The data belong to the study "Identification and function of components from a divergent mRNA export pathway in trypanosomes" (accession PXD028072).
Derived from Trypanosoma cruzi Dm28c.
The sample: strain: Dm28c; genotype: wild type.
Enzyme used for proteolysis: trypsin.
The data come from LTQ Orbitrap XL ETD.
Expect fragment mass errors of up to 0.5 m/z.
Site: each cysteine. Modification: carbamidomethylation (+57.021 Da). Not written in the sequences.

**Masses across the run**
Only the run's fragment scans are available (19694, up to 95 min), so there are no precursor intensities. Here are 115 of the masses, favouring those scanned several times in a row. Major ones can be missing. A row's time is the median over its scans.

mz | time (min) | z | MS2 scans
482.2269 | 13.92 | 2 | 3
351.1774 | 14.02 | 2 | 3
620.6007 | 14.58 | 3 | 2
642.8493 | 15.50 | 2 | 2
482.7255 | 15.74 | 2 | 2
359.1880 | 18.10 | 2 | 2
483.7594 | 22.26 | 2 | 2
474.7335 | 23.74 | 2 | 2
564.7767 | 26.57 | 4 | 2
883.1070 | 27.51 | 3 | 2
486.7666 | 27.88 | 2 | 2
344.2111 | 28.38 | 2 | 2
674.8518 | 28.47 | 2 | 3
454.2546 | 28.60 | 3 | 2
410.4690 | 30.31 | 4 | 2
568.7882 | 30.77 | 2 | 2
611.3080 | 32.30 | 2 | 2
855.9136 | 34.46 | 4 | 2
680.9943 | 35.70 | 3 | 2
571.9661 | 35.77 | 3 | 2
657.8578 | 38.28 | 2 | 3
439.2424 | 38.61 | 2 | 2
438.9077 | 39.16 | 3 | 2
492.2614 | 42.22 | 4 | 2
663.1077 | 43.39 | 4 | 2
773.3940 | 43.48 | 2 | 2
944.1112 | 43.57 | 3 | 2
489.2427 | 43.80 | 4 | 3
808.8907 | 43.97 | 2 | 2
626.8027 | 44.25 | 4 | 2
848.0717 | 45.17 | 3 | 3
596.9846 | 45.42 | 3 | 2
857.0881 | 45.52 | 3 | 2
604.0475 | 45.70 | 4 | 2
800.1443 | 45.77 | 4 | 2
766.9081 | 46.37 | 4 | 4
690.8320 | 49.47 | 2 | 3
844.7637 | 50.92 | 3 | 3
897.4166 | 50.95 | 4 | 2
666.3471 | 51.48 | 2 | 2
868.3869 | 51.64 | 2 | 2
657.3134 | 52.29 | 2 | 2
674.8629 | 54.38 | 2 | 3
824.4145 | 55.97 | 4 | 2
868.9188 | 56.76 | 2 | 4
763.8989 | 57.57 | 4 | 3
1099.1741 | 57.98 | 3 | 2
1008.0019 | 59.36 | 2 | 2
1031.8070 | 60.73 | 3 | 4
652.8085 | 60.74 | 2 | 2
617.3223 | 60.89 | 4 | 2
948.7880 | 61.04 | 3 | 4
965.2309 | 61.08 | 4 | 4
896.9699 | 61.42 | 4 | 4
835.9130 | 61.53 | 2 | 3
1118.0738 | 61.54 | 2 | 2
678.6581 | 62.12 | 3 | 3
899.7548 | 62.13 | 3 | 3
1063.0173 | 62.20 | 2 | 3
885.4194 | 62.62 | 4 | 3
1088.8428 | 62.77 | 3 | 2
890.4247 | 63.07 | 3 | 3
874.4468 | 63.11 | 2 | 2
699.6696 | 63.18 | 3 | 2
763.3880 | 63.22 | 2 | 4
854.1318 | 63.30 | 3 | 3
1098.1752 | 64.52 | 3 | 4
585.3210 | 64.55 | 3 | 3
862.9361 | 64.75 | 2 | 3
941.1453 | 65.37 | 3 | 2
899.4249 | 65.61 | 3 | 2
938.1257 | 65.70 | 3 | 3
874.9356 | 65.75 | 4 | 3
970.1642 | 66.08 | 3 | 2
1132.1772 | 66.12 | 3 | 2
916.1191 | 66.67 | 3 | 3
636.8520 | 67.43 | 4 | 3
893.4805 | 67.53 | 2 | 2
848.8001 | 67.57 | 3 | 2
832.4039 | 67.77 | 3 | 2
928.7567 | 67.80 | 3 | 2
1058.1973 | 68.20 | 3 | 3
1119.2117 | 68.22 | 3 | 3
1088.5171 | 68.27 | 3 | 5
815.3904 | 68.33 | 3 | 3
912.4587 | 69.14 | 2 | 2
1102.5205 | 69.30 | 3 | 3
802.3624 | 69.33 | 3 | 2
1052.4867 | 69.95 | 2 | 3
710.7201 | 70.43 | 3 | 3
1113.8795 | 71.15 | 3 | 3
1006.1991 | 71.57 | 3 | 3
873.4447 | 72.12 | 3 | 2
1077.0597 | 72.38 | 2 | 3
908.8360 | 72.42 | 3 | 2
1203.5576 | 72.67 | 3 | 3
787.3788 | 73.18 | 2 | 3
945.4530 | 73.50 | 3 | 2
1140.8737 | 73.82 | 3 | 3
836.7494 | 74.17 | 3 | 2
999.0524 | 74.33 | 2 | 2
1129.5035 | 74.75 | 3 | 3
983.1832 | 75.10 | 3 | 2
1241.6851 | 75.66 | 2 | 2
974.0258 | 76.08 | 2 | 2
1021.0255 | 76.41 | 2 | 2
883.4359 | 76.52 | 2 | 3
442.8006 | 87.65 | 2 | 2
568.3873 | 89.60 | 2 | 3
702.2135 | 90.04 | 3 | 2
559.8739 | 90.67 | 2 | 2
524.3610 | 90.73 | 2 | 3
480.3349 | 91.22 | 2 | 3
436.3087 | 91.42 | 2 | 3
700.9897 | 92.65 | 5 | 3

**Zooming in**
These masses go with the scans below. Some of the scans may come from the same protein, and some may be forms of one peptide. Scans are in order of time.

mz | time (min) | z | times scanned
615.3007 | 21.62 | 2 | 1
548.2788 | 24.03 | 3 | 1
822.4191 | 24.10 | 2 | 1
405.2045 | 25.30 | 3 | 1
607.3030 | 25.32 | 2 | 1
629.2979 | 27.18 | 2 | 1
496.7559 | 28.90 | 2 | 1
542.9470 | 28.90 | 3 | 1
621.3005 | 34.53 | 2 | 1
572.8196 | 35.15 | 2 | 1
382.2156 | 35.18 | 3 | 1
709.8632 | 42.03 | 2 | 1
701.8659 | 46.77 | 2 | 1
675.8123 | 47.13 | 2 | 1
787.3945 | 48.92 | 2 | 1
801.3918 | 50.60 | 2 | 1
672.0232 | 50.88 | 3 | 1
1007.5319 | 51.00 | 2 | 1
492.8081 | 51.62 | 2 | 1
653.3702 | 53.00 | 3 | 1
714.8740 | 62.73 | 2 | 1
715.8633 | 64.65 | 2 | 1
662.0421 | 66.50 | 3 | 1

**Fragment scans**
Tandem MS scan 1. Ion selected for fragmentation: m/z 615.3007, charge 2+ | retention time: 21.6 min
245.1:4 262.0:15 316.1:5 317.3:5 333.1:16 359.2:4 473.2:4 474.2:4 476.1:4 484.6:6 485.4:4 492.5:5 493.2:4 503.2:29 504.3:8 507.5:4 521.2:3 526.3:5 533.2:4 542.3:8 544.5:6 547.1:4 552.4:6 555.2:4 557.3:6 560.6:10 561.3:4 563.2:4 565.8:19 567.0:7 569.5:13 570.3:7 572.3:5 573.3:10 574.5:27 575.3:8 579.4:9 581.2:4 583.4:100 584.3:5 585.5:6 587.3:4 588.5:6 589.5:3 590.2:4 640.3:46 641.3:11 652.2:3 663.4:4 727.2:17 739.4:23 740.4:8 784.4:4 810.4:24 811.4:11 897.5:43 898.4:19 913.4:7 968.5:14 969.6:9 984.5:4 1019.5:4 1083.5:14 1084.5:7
Suggested sequence: M(+15.99)NASAVHGEAVK 99%
Protein: C2 domain-containing protein (TCDM_11424, V5B4V3)
Annotation: 245.1 b2-NH3; 262.0 b2; 316.1 b3-NH3; 317.3 y3; 333.1 b3; 473.2 b5-H2O; 474.2 b5-NH3; 503.2 y5; 504.3 y5 13C; 572.3 b6-H2O; 590.2 b6; 640.3 y6; 641.3 y6 13C; 727.2 b7; 739.4 y7; 740.4 y7 13C; 784.4 b8; 810.4 y8; 811.4 y8 13C; 897.5 y9; 898.4 y9 13C; 913.4 b9; 968.5 y10; 969.6 y10 13C; 984.5 b10; 1083.5 b11; 1084.5 b11 13C

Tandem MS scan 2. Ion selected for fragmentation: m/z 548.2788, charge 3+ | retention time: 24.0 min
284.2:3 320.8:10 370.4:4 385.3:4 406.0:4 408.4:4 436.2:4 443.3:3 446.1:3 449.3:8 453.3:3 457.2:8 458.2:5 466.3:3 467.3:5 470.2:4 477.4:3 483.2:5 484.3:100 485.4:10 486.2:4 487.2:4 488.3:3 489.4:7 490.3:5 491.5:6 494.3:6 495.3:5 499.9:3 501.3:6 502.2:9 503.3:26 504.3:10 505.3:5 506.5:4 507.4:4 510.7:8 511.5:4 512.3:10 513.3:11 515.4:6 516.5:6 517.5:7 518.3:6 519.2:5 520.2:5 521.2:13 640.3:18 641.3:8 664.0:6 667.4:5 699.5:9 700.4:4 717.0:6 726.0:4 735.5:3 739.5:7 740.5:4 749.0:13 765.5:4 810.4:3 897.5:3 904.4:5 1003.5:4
Relative to scan 1, the neutral mass is about 413.23 Da heavier. Recurring here: that scan's y5, y6, y7, y8 and y9. Shifted by that mass: scan 1's b6 to 1003.5 (b10 here).
Suggested sequence: LGDKM(+15.99)NASAVHGEAVK 99%
Protein: C2 domain-containing protein (TCDM_11424, V5B4V3)
Annotation: 320.8 y6++; 446.1 y4; 449.3 y9++; 484.3 y10++; 502.2 b10++; 503.3 y5; 504.3 y5 13C; 510.7 y15+++; 640.3 y6; 641.3 y6 13C; 699.5 b14++; 739.5 y7; 740.5 y7 13C; 749.0 b15++; 765.5 y15++; 810.4 y8; 897.5 y9; 904.4 b9; 1003.5 b10

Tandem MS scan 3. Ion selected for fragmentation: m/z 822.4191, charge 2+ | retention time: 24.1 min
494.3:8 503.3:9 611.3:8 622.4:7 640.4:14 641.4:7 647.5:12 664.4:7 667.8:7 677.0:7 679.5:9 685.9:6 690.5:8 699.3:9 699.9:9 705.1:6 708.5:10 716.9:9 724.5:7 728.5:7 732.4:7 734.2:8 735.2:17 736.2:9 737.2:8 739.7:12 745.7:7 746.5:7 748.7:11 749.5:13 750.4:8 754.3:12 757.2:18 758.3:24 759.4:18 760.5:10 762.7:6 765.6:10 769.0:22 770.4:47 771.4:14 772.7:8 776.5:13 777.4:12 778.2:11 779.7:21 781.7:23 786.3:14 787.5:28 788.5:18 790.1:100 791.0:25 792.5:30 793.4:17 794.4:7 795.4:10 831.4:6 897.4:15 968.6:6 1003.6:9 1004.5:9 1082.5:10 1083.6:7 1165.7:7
Suggested sequence: LGDKM(+15.99)NASAVHGEAVK with an M+1 precursor 99%
Protein: C2 domain-containing protein (TCDM_11424, V5B4V3)
Annotation: 503.3 y5; 622.4 y6-H2O; 640.4 y6; 641.4 y6 13C; 647.5 a6; 679.5 y13++; 728.5 b7-H2O; 746.5 b7; 765.6 y15++; 897.4 y9; 968.6 y10; 1003.6 b10; 1082.5 y11; 1083.6 y11 13C

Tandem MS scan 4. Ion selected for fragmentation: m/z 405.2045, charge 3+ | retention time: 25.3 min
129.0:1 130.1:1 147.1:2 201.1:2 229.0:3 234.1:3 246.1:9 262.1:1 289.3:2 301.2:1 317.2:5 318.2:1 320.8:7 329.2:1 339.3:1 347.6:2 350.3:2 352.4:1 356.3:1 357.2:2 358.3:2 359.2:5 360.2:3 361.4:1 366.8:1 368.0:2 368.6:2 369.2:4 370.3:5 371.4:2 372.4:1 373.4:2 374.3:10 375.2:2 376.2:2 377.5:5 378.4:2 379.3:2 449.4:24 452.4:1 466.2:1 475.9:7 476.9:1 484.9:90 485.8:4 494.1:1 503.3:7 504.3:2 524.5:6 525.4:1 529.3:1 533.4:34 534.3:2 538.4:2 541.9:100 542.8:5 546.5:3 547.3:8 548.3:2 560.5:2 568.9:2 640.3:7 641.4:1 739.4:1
Compared with scan 1, the neutral mass is about 16.00 Da lighter. Shared peaks include that scan's y5 and y6. Shifted by that mass: scan 1's b2 to 246.1.
Suggested sequence: MNASAVHGEAVK 99%
Protein: C2 domain-containing protein (TCDM_11424, V5B4V3)
Annotation: 229.0 b2-NH3; 246.1 b2; 320.8 y6++; 370.3 y7++; 449.4 y9++ or b9++; 484.9 y10++ or b10++; 503.3 y5; 504.3 y5 13C; 541.9 y11++; 640.3 y6; 641.4 y6 13C

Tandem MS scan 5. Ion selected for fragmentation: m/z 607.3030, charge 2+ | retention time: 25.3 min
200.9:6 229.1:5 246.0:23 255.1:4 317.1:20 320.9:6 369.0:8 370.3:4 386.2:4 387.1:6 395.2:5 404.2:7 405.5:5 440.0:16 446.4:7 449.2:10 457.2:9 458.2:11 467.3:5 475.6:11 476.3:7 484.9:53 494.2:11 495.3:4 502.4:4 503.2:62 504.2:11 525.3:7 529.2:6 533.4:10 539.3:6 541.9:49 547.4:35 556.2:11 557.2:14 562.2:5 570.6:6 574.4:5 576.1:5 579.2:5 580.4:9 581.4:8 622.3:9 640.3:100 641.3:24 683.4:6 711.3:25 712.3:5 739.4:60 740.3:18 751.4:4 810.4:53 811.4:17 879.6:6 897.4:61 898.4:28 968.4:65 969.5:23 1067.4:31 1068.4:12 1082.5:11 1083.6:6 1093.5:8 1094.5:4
Same neutral mass as scan 4, in a different charge state and at about the same time. Shared peaks include scan 4's b2, y5, y6, y6++, y7++ and y11++.
Suggested sequence: MNASAVHGEAVK 99%
Protein: C2 domain-containing protein (TCDM_11424, V5B4V3)
Annotation: 246.0 b2; 317.1 b3 or y3; 320.9 y6++; 370.3 y7++; 386.2 b4-H2O; 387.1 b4-NH3; 404.2 b4; 449.2 y9++ or b9++; 457.2 b5-H2O; 458.2 b5-NH3; 484.9 y10++ or b10++; 503.2 y5; 504.2 y5 13C; 541.9 y11++; 556.2 b6-H2O; 557.2 b6-NH3; 622.3 y6-H2O; 640.3 y6; 641.3 y6 13C; 683.4 a7; 711.3 b7; 712.3 b7 13C; 739.4 y7; 740.3 y7 13C; 751.4 b8-NH3; 810.4 y8; 811.4 y8 13C; 897.4 y9; 898.4 y9 13C; 968.4 y10 or b10; 1067.4 b11; 1068.4 b11 13C; 1082.5 y11; 1083.6 y11 13C

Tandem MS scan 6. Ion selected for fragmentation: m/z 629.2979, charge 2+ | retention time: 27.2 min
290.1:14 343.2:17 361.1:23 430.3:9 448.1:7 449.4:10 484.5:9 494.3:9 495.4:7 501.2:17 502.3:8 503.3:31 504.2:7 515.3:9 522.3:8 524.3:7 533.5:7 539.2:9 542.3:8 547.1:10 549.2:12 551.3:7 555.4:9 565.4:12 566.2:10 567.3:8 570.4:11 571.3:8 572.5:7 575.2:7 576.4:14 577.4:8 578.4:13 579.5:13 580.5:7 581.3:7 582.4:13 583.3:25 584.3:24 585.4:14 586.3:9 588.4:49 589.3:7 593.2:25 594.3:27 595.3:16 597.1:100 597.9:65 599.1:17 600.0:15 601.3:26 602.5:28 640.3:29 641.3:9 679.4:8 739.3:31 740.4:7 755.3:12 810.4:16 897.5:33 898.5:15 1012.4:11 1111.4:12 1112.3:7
Relative to scan 1, this peptide measures about 27.99 Da heavier. The peaks in common include scan 1's y5, y6, y7, y8 and y9. Shifted by that mass: scan 1's b2 to 290.1, b3 to 361.1, b7 to 755.3, b10 to 1012.4, b11 to 1111.4.
Suggested sequence: (+27.99)-M(+15.99)NASAVHGEAVK 50%
Protein: C2 domain-containing protein (TCDM_11424, V5B4V3), if the peptide is right
Annotation: 290.1 b2; 361.1 b3; 448.1 b4; 449.4 y9++; 501.2 b5-H2O; 503.3 y5; 504.2 y5 13C; 601.3 b6-NH3; 640.3 y6; 641.3 y6 13C; 739.3 y7; 740.4 y7 13C; 755.3 b7; 810.4 y8; 897.5 y9; 898.5 y9 13C; 1012.4 b10; 1111.4 b11; 1112.3 b11 13C

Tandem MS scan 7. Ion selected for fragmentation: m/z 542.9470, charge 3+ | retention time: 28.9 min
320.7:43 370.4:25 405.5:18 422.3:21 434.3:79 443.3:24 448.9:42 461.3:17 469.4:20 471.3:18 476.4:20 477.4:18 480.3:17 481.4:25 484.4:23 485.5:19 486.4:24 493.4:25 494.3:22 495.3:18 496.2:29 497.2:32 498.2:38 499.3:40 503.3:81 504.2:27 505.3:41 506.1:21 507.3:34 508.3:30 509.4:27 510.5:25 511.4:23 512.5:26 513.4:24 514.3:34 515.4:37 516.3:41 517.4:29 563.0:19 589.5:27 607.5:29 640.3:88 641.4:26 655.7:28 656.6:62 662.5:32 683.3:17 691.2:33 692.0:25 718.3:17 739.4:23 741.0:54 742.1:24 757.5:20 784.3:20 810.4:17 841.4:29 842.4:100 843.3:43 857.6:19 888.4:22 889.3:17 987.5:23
Compared with scan 2, the neutral mass is about 16.00 Da lighter. Recurring here: that scan's y5, y6, y6++, y7 and y8. Moved by the same mass, divided by the ion's charge: that scan's b9 to 888.4, b10 to 987.5, b14++ to 691.2, b15++ to 741.0, y15++ to 757.5.
Suggested sequence: LGDKMNASAVHGEAVK 99%
Protein: C2 domain-containing protein (TCDM_11424, V5B4V3)
Annotation: 320.7 y6++; 370.4 y7++; 503.3 y5; 504.2 y5 13C; 505.3 y15+++; 563.0 b11++; 607.5 y12++; 640.3 y6; 691.2 b14++; 739.4 y7; 741.0 b15++; 757.5 y15++; 810.4 y8; 888.4 b9; 987.5 b10

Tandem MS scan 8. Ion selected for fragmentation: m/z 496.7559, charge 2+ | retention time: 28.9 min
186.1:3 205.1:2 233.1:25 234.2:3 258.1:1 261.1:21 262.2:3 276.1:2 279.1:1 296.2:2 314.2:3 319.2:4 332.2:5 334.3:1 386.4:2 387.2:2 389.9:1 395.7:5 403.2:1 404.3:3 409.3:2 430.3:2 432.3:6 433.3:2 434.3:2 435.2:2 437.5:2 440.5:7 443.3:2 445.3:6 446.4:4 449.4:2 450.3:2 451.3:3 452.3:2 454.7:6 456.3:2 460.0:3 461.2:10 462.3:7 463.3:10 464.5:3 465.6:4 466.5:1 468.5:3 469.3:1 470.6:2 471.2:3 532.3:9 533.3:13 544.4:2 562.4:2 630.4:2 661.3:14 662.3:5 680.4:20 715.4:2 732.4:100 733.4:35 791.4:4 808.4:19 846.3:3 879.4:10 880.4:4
Suggested sequence: IFAEQQEK 99%
Protein: C2 domain-containing protein (TCDM_11424, V5B4V3)
Annotation: 233.1 a2; 261.1 b2; 276.1 y2; 314.2 b3-H2O; 332.2 b3; 387.2 y3-NH3; 404.3 y3; 443.3 b4-H2O; 461.2 b4; 532.3 y4; 661.3 y5; 662.3 y5 13C; 732.4 y6; 733.4 y6 13C; 846.3 b7; 879.4 y7; 880.4 y7 13C

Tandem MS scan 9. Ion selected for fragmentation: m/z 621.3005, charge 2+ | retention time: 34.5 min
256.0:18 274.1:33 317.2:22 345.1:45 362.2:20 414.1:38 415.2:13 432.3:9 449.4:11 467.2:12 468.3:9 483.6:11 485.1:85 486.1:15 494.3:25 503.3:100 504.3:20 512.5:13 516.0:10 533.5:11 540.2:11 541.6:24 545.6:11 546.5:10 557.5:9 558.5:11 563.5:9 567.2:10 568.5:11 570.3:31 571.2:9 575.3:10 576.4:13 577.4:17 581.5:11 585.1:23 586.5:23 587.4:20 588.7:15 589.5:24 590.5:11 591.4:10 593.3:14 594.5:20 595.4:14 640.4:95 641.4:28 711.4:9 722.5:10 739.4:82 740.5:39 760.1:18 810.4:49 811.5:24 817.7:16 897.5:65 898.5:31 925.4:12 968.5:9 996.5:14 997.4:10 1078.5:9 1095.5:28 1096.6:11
Relative to scan 4, the neutral mass is about 27.99 Da heavier. The peaks in common include that scan's y5 and y6. Moved by the same mass: scan 4's b2 to 274.1.
Suggested sequence: (+27.99)-MNASAVHGEAVK 85%
Protein: C2 domain-containing protein (TCDM_11424, V5B4V3)
Annotation: 256.0 b2-H2O; 274.1 b2; 317.2 a3 or y3; 345.1 b3; 414.1 b4-H2O; 432.3 b4; 449.4 y9++; 485.1 b5-H2O; 503.3 y5; 504.3 y5 13C; 640.4 y6; 641.4 y6 13C; 739.4 y7; 740.5 y7 13C; 810.4 y8; 811.5 y8 13C; 897.5 y9; 898.5 y9 13C; 925.4 b9; 968.5 y10; 996.5 b10; 997.4 b10 13C; 1078.5 b11-NH3; 1095.5 b11; 1096.6 b11 13C

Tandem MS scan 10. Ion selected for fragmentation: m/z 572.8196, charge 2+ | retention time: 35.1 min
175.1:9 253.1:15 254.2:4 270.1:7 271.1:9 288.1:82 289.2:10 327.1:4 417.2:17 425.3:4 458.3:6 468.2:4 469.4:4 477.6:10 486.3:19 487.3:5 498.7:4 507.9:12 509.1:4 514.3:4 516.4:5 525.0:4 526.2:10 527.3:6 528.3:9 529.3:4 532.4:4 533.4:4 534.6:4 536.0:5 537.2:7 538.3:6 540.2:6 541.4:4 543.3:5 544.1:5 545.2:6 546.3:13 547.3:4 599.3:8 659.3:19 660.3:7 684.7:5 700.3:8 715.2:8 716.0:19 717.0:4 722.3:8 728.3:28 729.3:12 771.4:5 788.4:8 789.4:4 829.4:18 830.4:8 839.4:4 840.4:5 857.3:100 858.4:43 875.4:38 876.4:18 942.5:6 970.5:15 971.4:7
Suggested sequence: LRSEIEELR 99%
Protein: C2 domain-containing protein (TCDM_11424, V5B4V3)
Annotation: 175.1 y1; 253.1 b2-NH3; 271.1 y2-NH3; 288.1 y2; 417.2 y3; 468.2 b4-H2O; 486.3 b4; 487.3 b4 13C; 516.4 y8++; 528.3 y4-H2O; 546.3 y4; 547.3 y4 13C; 599.3 b5; 659.3 y5; 660.3 y5 13C; 700.3 a6; 728.3 b6; 729.3 b6 13C; 771.4 y6-NH3; 788.4 y6; 789.4 y6 13C; 829.4 a7; 839.4 b7-H2O; 840.4 b7-NH3; 857.3 b7; 858.4 b7 13C; 875.4 y7; 876.4 y7 13C; 942.5 a8; 970.5 b8; 971.4 b8 13C

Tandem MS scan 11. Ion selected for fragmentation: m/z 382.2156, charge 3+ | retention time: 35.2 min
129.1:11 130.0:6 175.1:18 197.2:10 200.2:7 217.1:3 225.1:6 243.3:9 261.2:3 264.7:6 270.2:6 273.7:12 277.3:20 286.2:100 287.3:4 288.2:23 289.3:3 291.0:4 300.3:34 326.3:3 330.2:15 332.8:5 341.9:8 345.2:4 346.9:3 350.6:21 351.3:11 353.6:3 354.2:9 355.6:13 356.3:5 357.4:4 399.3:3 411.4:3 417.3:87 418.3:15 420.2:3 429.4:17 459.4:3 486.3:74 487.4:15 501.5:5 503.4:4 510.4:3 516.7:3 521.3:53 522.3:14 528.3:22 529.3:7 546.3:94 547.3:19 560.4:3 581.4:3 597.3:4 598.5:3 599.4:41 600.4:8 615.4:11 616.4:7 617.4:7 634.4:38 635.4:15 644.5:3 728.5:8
The same neutral mass as scan 10, in a different charge state and at about the same time. Shared peaks include that scan's b4, b5, b6, y1, y2, y3 and y4.
Suggested sequence: LRSEIEELR 99%
Protein: C2 domain-containing protein (TCDM_11424, V5B4V3)
Annotation: 175.1 y1; 273.7 y4++; 288.2 y2; 300.3 b5++; 330.2 y5++; 417.3 y3; 418.3 y3 13C; 429.4 b7++ or y7-H2O++; 486.3 b4; 487.4 b4 13C; 528.3 y4-H2O; 546.3 y4; 547.3 y4 13C; 599.4 b5; 600.4 b5 13C; 728.5 b6

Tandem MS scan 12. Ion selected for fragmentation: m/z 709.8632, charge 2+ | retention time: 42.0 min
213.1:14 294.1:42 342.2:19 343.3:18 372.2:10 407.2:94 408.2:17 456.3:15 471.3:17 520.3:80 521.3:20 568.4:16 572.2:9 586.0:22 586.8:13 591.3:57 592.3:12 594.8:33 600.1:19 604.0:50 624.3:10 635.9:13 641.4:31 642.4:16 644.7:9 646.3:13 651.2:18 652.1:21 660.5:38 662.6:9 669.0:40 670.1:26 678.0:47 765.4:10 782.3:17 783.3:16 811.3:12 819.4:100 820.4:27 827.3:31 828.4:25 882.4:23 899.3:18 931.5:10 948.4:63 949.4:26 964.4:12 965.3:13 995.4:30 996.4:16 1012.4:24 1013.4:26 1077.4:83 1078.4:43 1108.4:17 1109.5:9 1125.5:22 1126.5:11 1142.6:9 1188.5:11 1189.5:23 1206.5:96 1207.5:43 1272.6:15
Suggested sequence: VLEEENNALLM(+15.99)K 99%
Protein: C2 domain-containing protein (TCDM_11424, V5B4V3)
Annotation: 213.1 b2; 294.1 y2; 342.2 b3; 407.2 y3; 408.2 y3 13C; 471.3 b4; 520.3 y4; 521.3 y4 13C; 572.2 a5; 591.3 y5; 592.3 y5 13C; 600.1 b5; 604.0 y10++; 660.5 y11++; 811.3 b7-NH3; 819.4 y7; 820.4 y7 13C; 882.4 b8-NH3; 899.3 b8; 948.4 y8; 949.4 y8 13C; 995.4 b9-NH3; 996.4 b9-NH3 13C; 1012.4 b9; 1077.4 y9; 1078.4 y9 13C; 1108.4 b10-NH3; 1109.5 b10-NH3 13C; 1125.5 b10; 1126.5 b10 13C; 1188.5 y10-H2O; 1189.5 y10-NH3; 1206.5 y10; 1207.5 y10 13C; 1272.6 b11

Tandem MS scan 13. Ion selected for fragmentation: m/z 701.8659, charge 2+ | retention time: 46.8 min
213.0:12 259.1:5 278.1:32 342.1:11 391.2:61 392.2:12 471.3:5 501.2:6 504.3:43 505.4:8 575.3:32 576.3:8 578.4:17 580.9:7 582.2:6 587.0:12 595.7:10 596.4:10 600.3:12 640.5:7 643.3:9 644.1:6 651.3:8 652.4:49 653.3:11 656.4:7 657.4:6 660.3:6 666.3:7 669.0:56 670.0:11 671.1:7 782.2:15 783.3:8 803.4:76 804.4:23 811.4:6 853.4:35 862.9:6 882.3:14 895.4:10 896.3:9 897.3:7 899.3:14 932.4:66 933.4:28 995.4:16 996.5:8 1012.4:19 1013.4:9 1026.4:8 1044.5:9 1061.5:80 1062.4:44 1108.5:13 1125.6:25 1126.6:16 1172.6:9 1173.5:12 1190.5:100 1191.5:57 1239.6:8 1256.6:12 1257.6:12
Against scan 12, the neutral mass is about 15.99 Da lighter. The peaks in common include that scan's b2, b3, b4, b5, b8, b9 and b10. Moved by the same mass: that scan's b11 to 1256.6, y2 to 278.1, y3 to 391.2, y4 to 504.3, y5 to 575.3.
Suggested sequence: VLEEENNALLMK 99%
Protein: C2 domain-containing protein (TCDM_11424, V5B4V3)
Annotation: 213.0 b2; 278.1 y2; 342.1 b3; 391.2 y3; 392.2 y3 13C; 471.3 b4; 504.3 y4; 505.4 y4 13C; 575.3 y5; 576.3 y5 13C; 595.7 y10++; 600.3 b5; 643.3 y11-H2O++; 652.4 y11++; 803.4 y7; 804.4 y7 13C; 811.4 b7-NH3; 882.3 b8-NH3; 899.3 b8; 932.4 y8; 933.4 y8 13C; 995.4 b9-NH3; 996.5 b9-NH3 13C; 1012.4 b9; 1013.4 b9 13C; 1044.5 y9-NH3; 1061.5 y9; 1062.4 y9 13C; 1108.5 b10-NH3; 1125.6 b10; 1126.6 b10 13C; 1172.6 y10-H2O; 1173.5 y10-NH3; 1190.5 y10; 1191.5 y10 13C; 1239.6 b11-NH3; 1256.6 b11

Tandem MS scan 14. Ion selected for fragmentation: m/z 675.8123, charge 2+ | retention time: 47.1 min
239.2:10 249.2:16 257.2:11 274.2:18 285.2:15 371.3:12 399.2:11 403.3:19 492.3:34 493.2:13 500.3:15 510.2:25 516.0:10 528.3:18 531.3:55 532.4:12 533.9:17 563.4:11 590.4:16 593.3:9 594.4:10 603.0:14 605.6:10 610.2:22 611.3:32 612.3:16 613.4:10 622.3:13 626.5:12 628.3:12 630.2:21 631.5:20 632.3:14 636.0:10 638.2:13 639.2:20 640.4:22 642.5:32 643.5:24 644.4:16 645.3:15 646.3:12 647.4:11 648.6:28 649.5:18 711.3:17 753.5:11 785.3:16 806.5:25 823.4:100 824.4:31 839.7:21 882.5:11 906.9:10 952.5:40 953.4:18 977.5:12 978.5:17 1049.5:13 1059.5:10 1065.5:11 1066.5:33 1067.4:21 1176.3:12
Suggested sequence: (+42.01)-ELNEYEQEVR 85%
Protein: C2 domain-containing protein (TCDM_11424, V5B4V3)
Annotation: 257.2 a2 or y2-NH3; 274.2 y2; 285.2 b2; 371.3 a3; 399.2 b3; 403.3 y3; 500.3 a4; 510.2 b4-H2O; 528.3 b4; 531.3 y4; 532.4 y4 13C; 533.9 y8++; 590.4 y9++; 823.4 y6; 824.4 y6 13C; 952.5 y7; 953.4 y7 13C; 1049.5 y8-NH3 or a8; 1059.5 b8-H2O; 1066.5 y8; 1067.4 y8 13C

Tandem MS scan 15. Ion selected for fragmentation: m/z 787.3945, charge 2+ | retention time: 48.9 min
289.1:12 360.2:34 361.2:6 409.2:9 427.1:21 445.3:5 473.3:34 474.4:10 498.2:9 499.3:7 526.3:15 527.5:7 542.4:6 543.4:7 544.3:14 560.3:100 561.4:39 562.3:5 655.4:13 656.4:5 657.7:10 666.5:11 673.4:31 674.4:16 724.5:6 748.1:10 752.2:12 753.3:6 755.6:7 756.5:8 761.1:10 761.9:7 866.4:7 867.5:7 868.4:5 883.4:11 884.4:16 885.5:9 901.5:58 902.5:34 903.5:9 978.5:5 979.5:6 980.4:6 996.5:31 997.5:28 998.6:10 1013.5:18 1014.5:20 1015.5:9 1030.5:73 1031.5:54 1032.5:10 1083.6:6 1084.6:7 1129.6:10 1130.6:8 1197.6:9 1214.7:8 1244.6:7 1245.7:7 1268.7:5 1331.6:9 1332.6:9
Suggested sequence: ELSDVENNLSLANR 99%
Protein: C2 domain-containing protein (TCDM_11424, V5B4V3)
Annotation: 289.1 y2; 360.2 y3; 361.2 y3 13C; 427.1 b4-H2O; 445.3 b4; 473.3 y4; 474.4 y4 13C; 526.3 b5-H2O; 527.5 b5-H2O 13C; 542.4 y5-H2O; 543.4 y5-NH3; 544.3 b5; 560.3 y5; 561.4 y5 13C; 655.4 b6-H2O; 666.5 y12++; 673.4 y6 or b6; 883.4 b8-H2O; 884.4 y8-NH3 or b8-NH3; 901.5 y8; 902.5 y8 13C; 996.5 b9-H2O; 1013.5 y9-NH3; 1014.5 b9; 1015.5 b9 13C; 1030.5 y9; 1031.5 y9 13C; 1083.6 b10-H2O; 1084.6 b10-NH3; 1129.6 y10; 1130.6 y10 13C; 1197.6 b11-NH3; 1214.7 b11; 1244.6 y11; 1245.7 y11 13C; 1268.7 b12-NH3; 1331.6 y12; 1332.6 y12 13C

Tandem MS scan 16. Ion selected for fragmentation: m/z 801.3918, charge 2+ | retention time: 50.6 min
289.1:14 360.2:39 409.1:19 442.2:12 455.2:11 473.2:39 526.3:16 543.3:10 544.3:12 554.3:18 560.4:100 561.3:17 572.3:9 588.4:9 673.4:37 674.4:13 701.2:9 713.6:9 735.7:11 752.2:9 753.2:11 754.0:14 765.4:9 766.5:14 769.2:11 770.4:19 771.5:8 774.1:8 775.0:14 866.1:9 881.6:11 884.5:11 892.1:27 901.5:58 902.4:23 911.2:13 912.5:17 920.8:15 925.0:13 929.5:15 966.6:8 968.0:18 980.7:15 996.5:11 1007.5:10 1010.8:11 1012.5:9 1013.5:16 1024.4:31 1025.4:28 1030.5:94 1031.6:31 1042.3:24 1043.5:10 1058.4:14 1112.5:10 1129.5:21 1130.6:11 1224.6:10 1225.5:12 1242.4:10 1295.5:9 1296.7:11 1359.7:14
Against scan 15, this peptide measures about 27.99 Da heavier. Shared peaks include scan 15's y2, y3, y4, y5, y8 and y9. Moved by the same mass: that scan's b5 to 572.3, b9 to 1042.3, b11 to 1242.4, y12 to 1359.7.
Suggested sequence: ELS(+27.99)DVENNLSLANR 65%; alternatively (+27.99)-ELSDVENNLSLANR 20%
Too few site-determining ions to place the modification firmly.
Protein: C2 domain-containing protein (TCDM_11424, V5B4V3)
Annotation, assuming the first: 289.1 y2; 360.2 y3; 455.2 y4-H2O or b4-H2O; 473.2 y4; 543.3 y5-NH3; 544.3 a5; 554.3 b5-H2O; 560.4 y5; 561.3 y5 13C; 572.3 b5; 673.4 y6; 674.4 y6 13C; 701.2 b6; 770.4 y7-NH3; 771.5 y7-NH3 13C; 884.5 y8-NH3; 901.5 y8; 902.4 y8 13C; 929.5 b8; 1012.5 y9-H2O; 1013.5 y9-NH3; 1024.4 b9-H2O; 1030.5 y9; 1031.6 y9 13C; 1042.3 b9; 1043.5 b9 13C; 1112.5 b10-NH3; 1129.5 b10 or y10; 1224.6 b11-H2O; 1225.5 b11-NH3; 1242.4 b11; 1295.5 b12-H2O; 1296.7 b12-NH3; 1359.7 y12

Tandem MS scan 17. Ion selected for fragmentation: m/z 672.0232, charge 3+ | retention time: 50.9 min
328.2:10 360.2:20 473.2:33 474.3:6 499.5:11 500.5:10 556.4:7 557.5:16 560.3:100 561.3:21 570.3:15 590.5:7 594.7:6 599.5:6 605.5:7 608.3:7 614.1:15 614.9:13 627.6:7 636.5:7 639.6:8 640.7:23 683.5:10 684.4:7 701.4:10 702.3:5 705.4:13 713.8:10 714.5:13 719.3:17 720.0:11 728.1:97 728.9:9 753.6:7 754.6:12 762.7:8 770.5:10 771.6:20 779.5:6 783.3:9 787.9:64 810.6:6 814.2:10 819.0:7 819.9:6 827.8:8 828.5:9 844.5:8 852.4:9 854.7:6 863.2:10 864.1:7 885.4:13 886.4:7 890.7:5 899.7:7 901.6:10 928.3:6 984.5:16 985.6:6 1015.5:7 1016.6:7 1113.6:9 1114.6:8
Against scan 15, the neutral mass is about 440.27 Da heavier. Recurring here: that scan's y3, y4, y5 and y8. Moved by the same mass: scan 15's b4 to 885.4 (b8 here), b5 to 984.5 (b9 here).
Suggested sequence: AQLKELSDVENNLSLANR 99%
Protein: C2 domain-containing protein (TCDM_11424, V5B4V3)
Annotation: 360.2 y3; 473.2 y4; 474.3 y4 13C; 557.5 b10++; 560.3 y5; 561.3 y5 13C; 570.3 b5; 683.5 b6; 728.1 b13++; 770.5 b7; 771.6 b14++; 827.8 b15++; 885.4 b8; 886.4 b8 13C; 901.6 y8; 984.5 b9; 985.6 b9 13C; 1113.6 b10; 1114.6 b10 13C

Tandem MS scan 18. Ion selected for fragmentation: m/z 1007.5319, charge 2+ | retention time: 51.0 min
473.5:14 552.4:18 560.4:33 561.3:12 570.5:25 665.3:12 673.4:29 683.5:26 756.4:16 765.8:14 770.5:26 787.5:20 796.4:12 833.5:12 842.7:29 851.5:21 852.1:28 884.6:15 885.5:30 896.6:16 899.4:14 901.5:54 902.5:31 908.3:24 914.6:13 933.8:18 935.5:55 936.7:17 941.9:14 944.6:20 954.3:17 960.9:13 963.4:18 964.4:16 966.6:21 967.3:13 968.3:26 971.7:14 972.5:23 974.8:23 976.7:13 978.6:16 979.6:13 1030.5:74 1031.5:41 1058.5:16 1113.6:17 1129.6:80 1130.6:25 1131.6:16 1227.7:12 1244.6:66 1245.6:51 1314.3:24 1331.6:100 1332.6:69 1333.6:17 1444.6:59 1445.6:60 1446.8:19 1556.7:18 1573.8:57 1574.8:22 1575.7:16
Same neutral mass as scan 17, at another charge and at about the same time. Recurring here: that scan's b5, b6, b7, b8, b10, y5 and y8.
Suggested sequence: AQLKELSDVENNLSLANR 99%
Protein: C2 domain-containing protein (TCDM_11424, V5B4V3)
Annotation: 552.4 b5-H2O; 560.4 y5; 561.3 y5 13C; 570.5 b5; 673.4 y6; 683.5 b6; 770.5 b7; 787.5 y7; 851.5 y15++; 885.5 b8; 901.5 y8; 902.5 y8 13C; 908.3 y16++; 966.6 b9-H2O; 1030.5 y9; 1031.5 y9 13C; 1113.6 b10; 1129.6 y10; 1130.6 y10 13C; 1227.7 b11; 1244.6 y11; 1245.6 y11 13C; 1331.6 y12; 1332.6 y12 13C; 1444.6 y13; 1445.6 y13 13C; 1573.8 y14; 1574.8 y14 13C

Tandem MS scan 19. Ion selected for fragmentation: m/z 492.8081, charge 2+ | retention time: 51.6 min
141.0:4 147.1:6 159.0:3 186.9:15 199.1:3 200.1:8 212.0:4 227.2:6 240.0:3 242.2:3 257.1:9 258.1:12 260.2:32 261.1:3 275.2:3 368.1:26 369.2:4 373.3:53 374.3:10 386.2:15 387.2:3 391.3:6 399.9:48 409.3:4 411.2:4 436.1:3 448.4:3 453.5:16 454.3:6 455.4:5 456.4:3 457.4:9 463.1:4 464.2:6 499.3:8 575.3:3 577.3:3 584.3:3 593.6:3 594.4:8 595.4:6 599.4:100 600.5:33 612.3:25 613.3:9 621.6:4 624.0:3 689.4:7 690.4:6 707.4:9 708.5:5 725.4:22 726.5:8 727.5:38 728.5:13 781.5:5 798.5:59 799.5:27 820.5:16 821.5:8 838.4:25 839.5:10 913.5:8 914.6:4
Suggested sequence: ADAQILLLK 99%
Protein: C2 domain-containing protein (TCDM_11424, V5B4V3)
Annotation: 147.1 y1; 159.0 a2; 186.9 b2; 240.0 b3-H2O; 242.2 y2-H2O; 258.1 b3; 260.2 y2; 368.1 b4-H2O; 373.3 y3; 374.3 y3 13C; 386.2 b4; 387.2 b4 13C; 399.9 y7++; 457.4 y8++; 499.3 b5; 584.3 a6; 594.4 b6-H2O; 599.4 y5; 600.5 y5 13C; 612.3 b6; 613.3 b6 13C; 707.4 b7-H2O; 725.4 b7; 726.5 b7 13C; 727.5 y6; 728.5 y6 13C; 781.5 y7-NH3; 798.5 y7; 799.5 y7 13C; 820.5 b8-H2O; 838.4 b8; 839.5 b8 13C; 913.5 y8; 914.6 y8 13C

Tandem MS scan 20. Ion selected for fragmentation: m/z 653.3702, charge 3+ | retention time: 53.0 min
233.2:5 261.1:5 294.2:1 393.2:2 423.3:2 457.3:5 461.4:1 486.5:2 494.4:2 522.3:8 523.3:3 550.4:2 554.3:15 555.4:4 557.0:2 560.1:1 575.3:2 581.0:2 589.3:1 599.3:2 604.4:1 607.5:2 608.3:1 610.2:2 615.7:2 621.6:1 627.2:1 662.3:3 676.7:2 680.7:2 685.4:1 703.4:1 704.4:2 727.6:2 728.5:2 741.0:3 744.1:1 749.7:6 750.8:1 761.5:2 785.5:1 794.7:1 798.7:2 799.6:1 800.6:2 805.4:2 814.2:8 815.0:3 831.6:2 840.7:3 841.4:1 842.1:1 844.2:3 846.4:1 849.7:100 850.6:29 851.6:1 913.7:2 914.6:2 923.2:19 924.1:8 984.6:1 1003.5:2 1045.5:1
Suggested sequence: IFAEQQEKADAQILLLK 99%
Protein: C2 domain-containing protein (TCDM_11424, V5B4V3)
Annotation: 233.2 a2; 261.1 b2; 581.0 b10++; 680.7 b12++; 749.7 y13++; 798.7 y7; 799.6 y7 13C; 814.2 y14++; 849.7 y15++; 913.7 y8; 923.2 y16++

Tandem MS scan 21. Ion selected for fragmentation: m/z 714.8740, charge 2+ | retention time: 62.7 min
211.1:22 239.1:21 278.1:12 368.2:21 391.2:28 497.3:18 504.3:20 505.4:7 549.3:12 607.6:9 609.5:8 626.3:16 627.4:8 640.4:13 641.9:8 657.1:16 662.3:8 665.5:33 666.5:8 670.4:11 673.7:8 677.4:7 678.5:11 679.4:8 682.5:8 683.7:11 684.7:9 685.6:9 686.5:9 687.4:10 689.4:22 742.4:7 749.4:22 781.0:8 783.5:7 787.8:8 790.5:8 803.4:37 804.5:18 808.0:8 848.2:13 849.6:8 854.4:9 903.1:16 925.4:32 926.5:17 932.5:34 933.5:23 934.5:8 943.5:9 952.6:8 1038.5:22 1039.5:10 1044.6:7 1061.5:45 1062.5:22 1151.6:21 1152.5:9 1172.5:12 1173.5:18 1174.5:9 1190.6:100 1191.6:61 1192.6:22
Relative to scan 13, this peptide measures about 26.02 Da heavier. Recurring here: that scan's y2, y3, y4, y7, y8, y9 and y10. Shifted by that mass: that scan's b2 to 239.1, b3 to 368.2, b4 to 497.3, b5 to 626.3, b8 to 925.4.
Suggested sequence: (+26.02)-VLEEENNALLMK 80%
Protein: C2 domain-containing protein (TCDM_11424, V5B4V3), if the peptide is right
Annotation: 211.1 a2; 239.1 b2; 278.1 y2; 368.2 b3; 391.2 y3; 497.3 b4; 504.3 y4; 505.4 y4 13C; 626.3 b5; 627.4 b5 13C; 689.4 y6; 803.4 y7; 804.5 y7 13C; 854.4 b7; 925.4 b8; 926.5 b8 13C; 932.5 y8; 933.5 y8 13C; 1038.5 b9; 1039.5 b9 13C; 1044.6 y9-NH3; 1061.5 y9; 1062.5 y9 13C; 1151.6 b10; 1152.5 b10 13C; 1172.5 y10-H2O; 1173.5 y10-NH3; 1174.5 y10-NH3 13C; 1190.6 y10; 1191.6 y10 13C

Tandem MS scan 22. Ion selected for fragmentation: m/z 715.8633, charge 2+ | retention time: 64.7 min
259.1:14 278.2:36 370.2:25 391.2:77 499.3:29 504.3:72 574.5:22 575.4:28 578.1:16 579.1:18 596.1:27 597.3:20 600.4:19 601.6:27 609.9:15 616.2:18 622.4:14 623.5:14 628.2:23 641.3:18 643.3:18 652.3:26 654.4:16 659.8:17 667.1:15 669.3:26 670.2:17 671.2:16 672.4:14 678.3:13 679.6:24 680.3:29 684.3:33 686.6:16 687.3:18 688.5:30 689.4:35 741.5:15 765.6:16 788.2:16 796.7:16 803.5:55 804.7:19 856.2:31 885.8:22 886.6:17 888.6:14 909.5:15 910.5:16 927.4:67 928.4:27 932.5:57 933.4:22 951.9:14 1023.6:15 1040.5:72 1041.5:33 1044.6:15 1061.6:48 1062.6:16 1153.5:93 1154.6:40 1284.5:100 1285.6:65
Compared with scan 13, this peptide measures about 27.99 Da heavier. Recurring here: that scan's y2, y3, y4, y5, y7, y8, y9 and y11++. Moved by the same mass: that scan's b3 to 370.2, b4 to 499.3, b5 to 628.2, b8 to 927.4, b9 to 1040.5.
Suggested sequence: (+27.99)-VLEEENNALLMK 90%
Protein: C2 domain-containing protein (TCDM_11424, V5B4V3)
Annotation: 278.2 y2; 370.2 b3; 391.2 y3; 499.3 b4; 504.3 y4; 575.4 y5; 628.2 b5; 652.3 y11++; 689.4 y6; 803.5 y7; 910.5 b8-NH3; 927.4 b8; 928.4 b8 13C; 932.5 y8; 933.4 y8 13C; 1040.5 b9; 1041.5 b9 13C; 1061.6 y9; 1062.6 y9 13C; 1153.5 b10; 1154.6 b10 13C; 1284.5 b11; 1285.6 b11 13C

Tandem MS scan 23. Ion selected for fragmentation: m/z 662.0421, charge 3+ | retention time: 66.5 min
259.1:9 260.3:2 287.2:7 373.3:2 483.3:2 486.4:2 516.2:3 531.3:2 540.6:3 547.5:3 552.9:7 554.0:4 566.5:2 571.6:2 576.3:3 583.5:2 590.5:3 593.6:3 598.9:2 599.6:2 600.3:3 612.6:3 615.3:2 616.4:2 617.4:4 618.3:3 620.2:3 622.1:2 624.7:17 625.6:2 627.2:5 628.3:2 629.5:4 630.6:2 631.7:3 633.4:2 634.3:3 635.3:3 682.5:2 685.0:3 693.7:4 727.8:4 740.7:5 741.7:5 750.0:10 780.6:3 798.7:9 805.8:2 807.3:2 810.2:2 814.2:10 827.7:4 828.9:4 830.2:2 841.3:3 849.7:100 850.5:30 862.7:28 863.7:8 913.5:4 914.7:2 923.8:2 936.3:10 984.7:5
Against scan 20, this peptide measures about 26.02 Da heavier. Recurring here: scan 20's y7, y8, y14++ and y15++. Moved by the same mass: that scan's b2 to 287.2.
Suggested sequence: (+26.02)-IFAEQQEKADAQILLLK 75%
Protein: C2 domain-containing protein (TCDM_11424, V5B4V3), if the peptide is right
Annotation: 259.1 a2; 287.2 b2; 373.3 y3; 486.4 y4; 599.6 y5; 615.3 b5; 629.5 b11++; 798.7 y7; 814.2 y14++; 849.7 y15++; 913.5 y8; 914.7 y8 13C; 984.7 y9

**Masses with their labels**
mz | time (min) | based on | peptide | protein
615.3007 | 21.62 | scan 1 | M(+15.99)NASAVHGEAVK | C2 domain-containing protein (V5B4V3)
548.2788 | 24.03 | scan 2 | LGDKM(+15.99)NASAVHGEAVK | C2 domain-containing protein (V5B4V3)
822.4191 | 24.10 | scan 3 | LGDKM(+15.99)NASAVHGEAVK with an M+1 precursor | C2 domain-containing protein (V5B4V3)
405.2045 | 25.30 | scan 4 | MNASAVHGEAVK | C2 domain-containing protein (V5B4V3)
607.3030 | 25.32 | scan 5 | MNASAVHGEAVK | C2 domain-containing protein (V5B4V3)
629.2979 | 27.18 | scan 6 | (+27.99)-M(+15.99)NASAVHGEAVK (uncertain) | C2 domain-containing protein (V5B4V3), if the peptide is right
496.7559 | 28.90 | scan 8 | IFAEQQEK | C2 domain-containing protein (V5B4V3)
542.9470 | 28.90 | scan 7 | LGDKMNASAVHGEAVK | C2 domain-containing protein (V5B4V3)
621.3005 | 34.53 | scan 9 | (+27.99)-MNASAVHGEAVK | C2 domain-containing protein (V5B4V3)
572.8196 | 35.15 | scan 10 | LRSEIEELR | C2 domain-containing protein (V5B4V3)
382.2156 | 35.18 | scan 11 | LRSEIEELR | C2 domain-containing protein (V5B4V3)
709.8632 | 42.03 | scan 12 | VLEEENNALLM(+15.99)K | C2 domain-containing protein (V5B4V3)
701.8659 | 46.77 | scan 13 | VLEEENNALLMK | C2 domain-containing protein (V5B4V3)
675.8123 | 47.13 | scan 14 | (+42.01)-ELNEYEQEVR | C2 domain-containing protein (V5B4V3)
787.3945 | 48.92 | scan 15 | ELSDVENNLSLANR | C2 domain-containing protein (V5B4V3)
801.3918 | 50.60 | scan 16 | ELS(+27.99)DVENNLSLANR (site uncertain) | C2 domain-containing protein (V5B4V3)
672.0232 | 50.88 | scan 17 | AQLKELSDVENNLSLANR | C2 domain-containing protein (V5B4V3)
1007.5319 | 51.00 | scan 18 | AQLKELSDVENNLSLANR | C2 domain-containing protein (V5B4V3)
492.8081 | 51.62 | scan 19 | ADAQILLLK | C2 domain-containing protein (V5B4V3)
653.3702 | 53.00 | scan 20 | IFAEQQEKADAQILLLK | C2 domain-containing protein (V5B4V3)
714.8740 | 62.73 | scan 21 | (+26.02)-VLEEENNALLMK (uncertain) | C2 domain-containing protein (V5B4V3), if the peptide is right
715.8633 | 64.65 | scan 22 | (+27.99)-VLEEENNALLMK | C2 domain-containing protein (V5B4V3)
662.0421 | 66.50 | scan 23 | (+26.02)-IFAEQQEKADAQILLLK (uncertain) | C2 domain-containing protein (V5B4V3), if the peptide is right

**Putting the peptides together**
- Scans 1, 2, 3, 4, 5, 7, 8, 9, 10, 11, 12, 13, 14, 15, 16, 17, 18, 19, 20 and 22: 10 peptides of C2 domain-containing protein (TCDM_11424, V5B4V3). These scans cover residues 36-45, 51-68, 72-83, 86-101, 109-117 and 136-152 of its 934 residues. Scans 6, 21 and 23 may belong here too.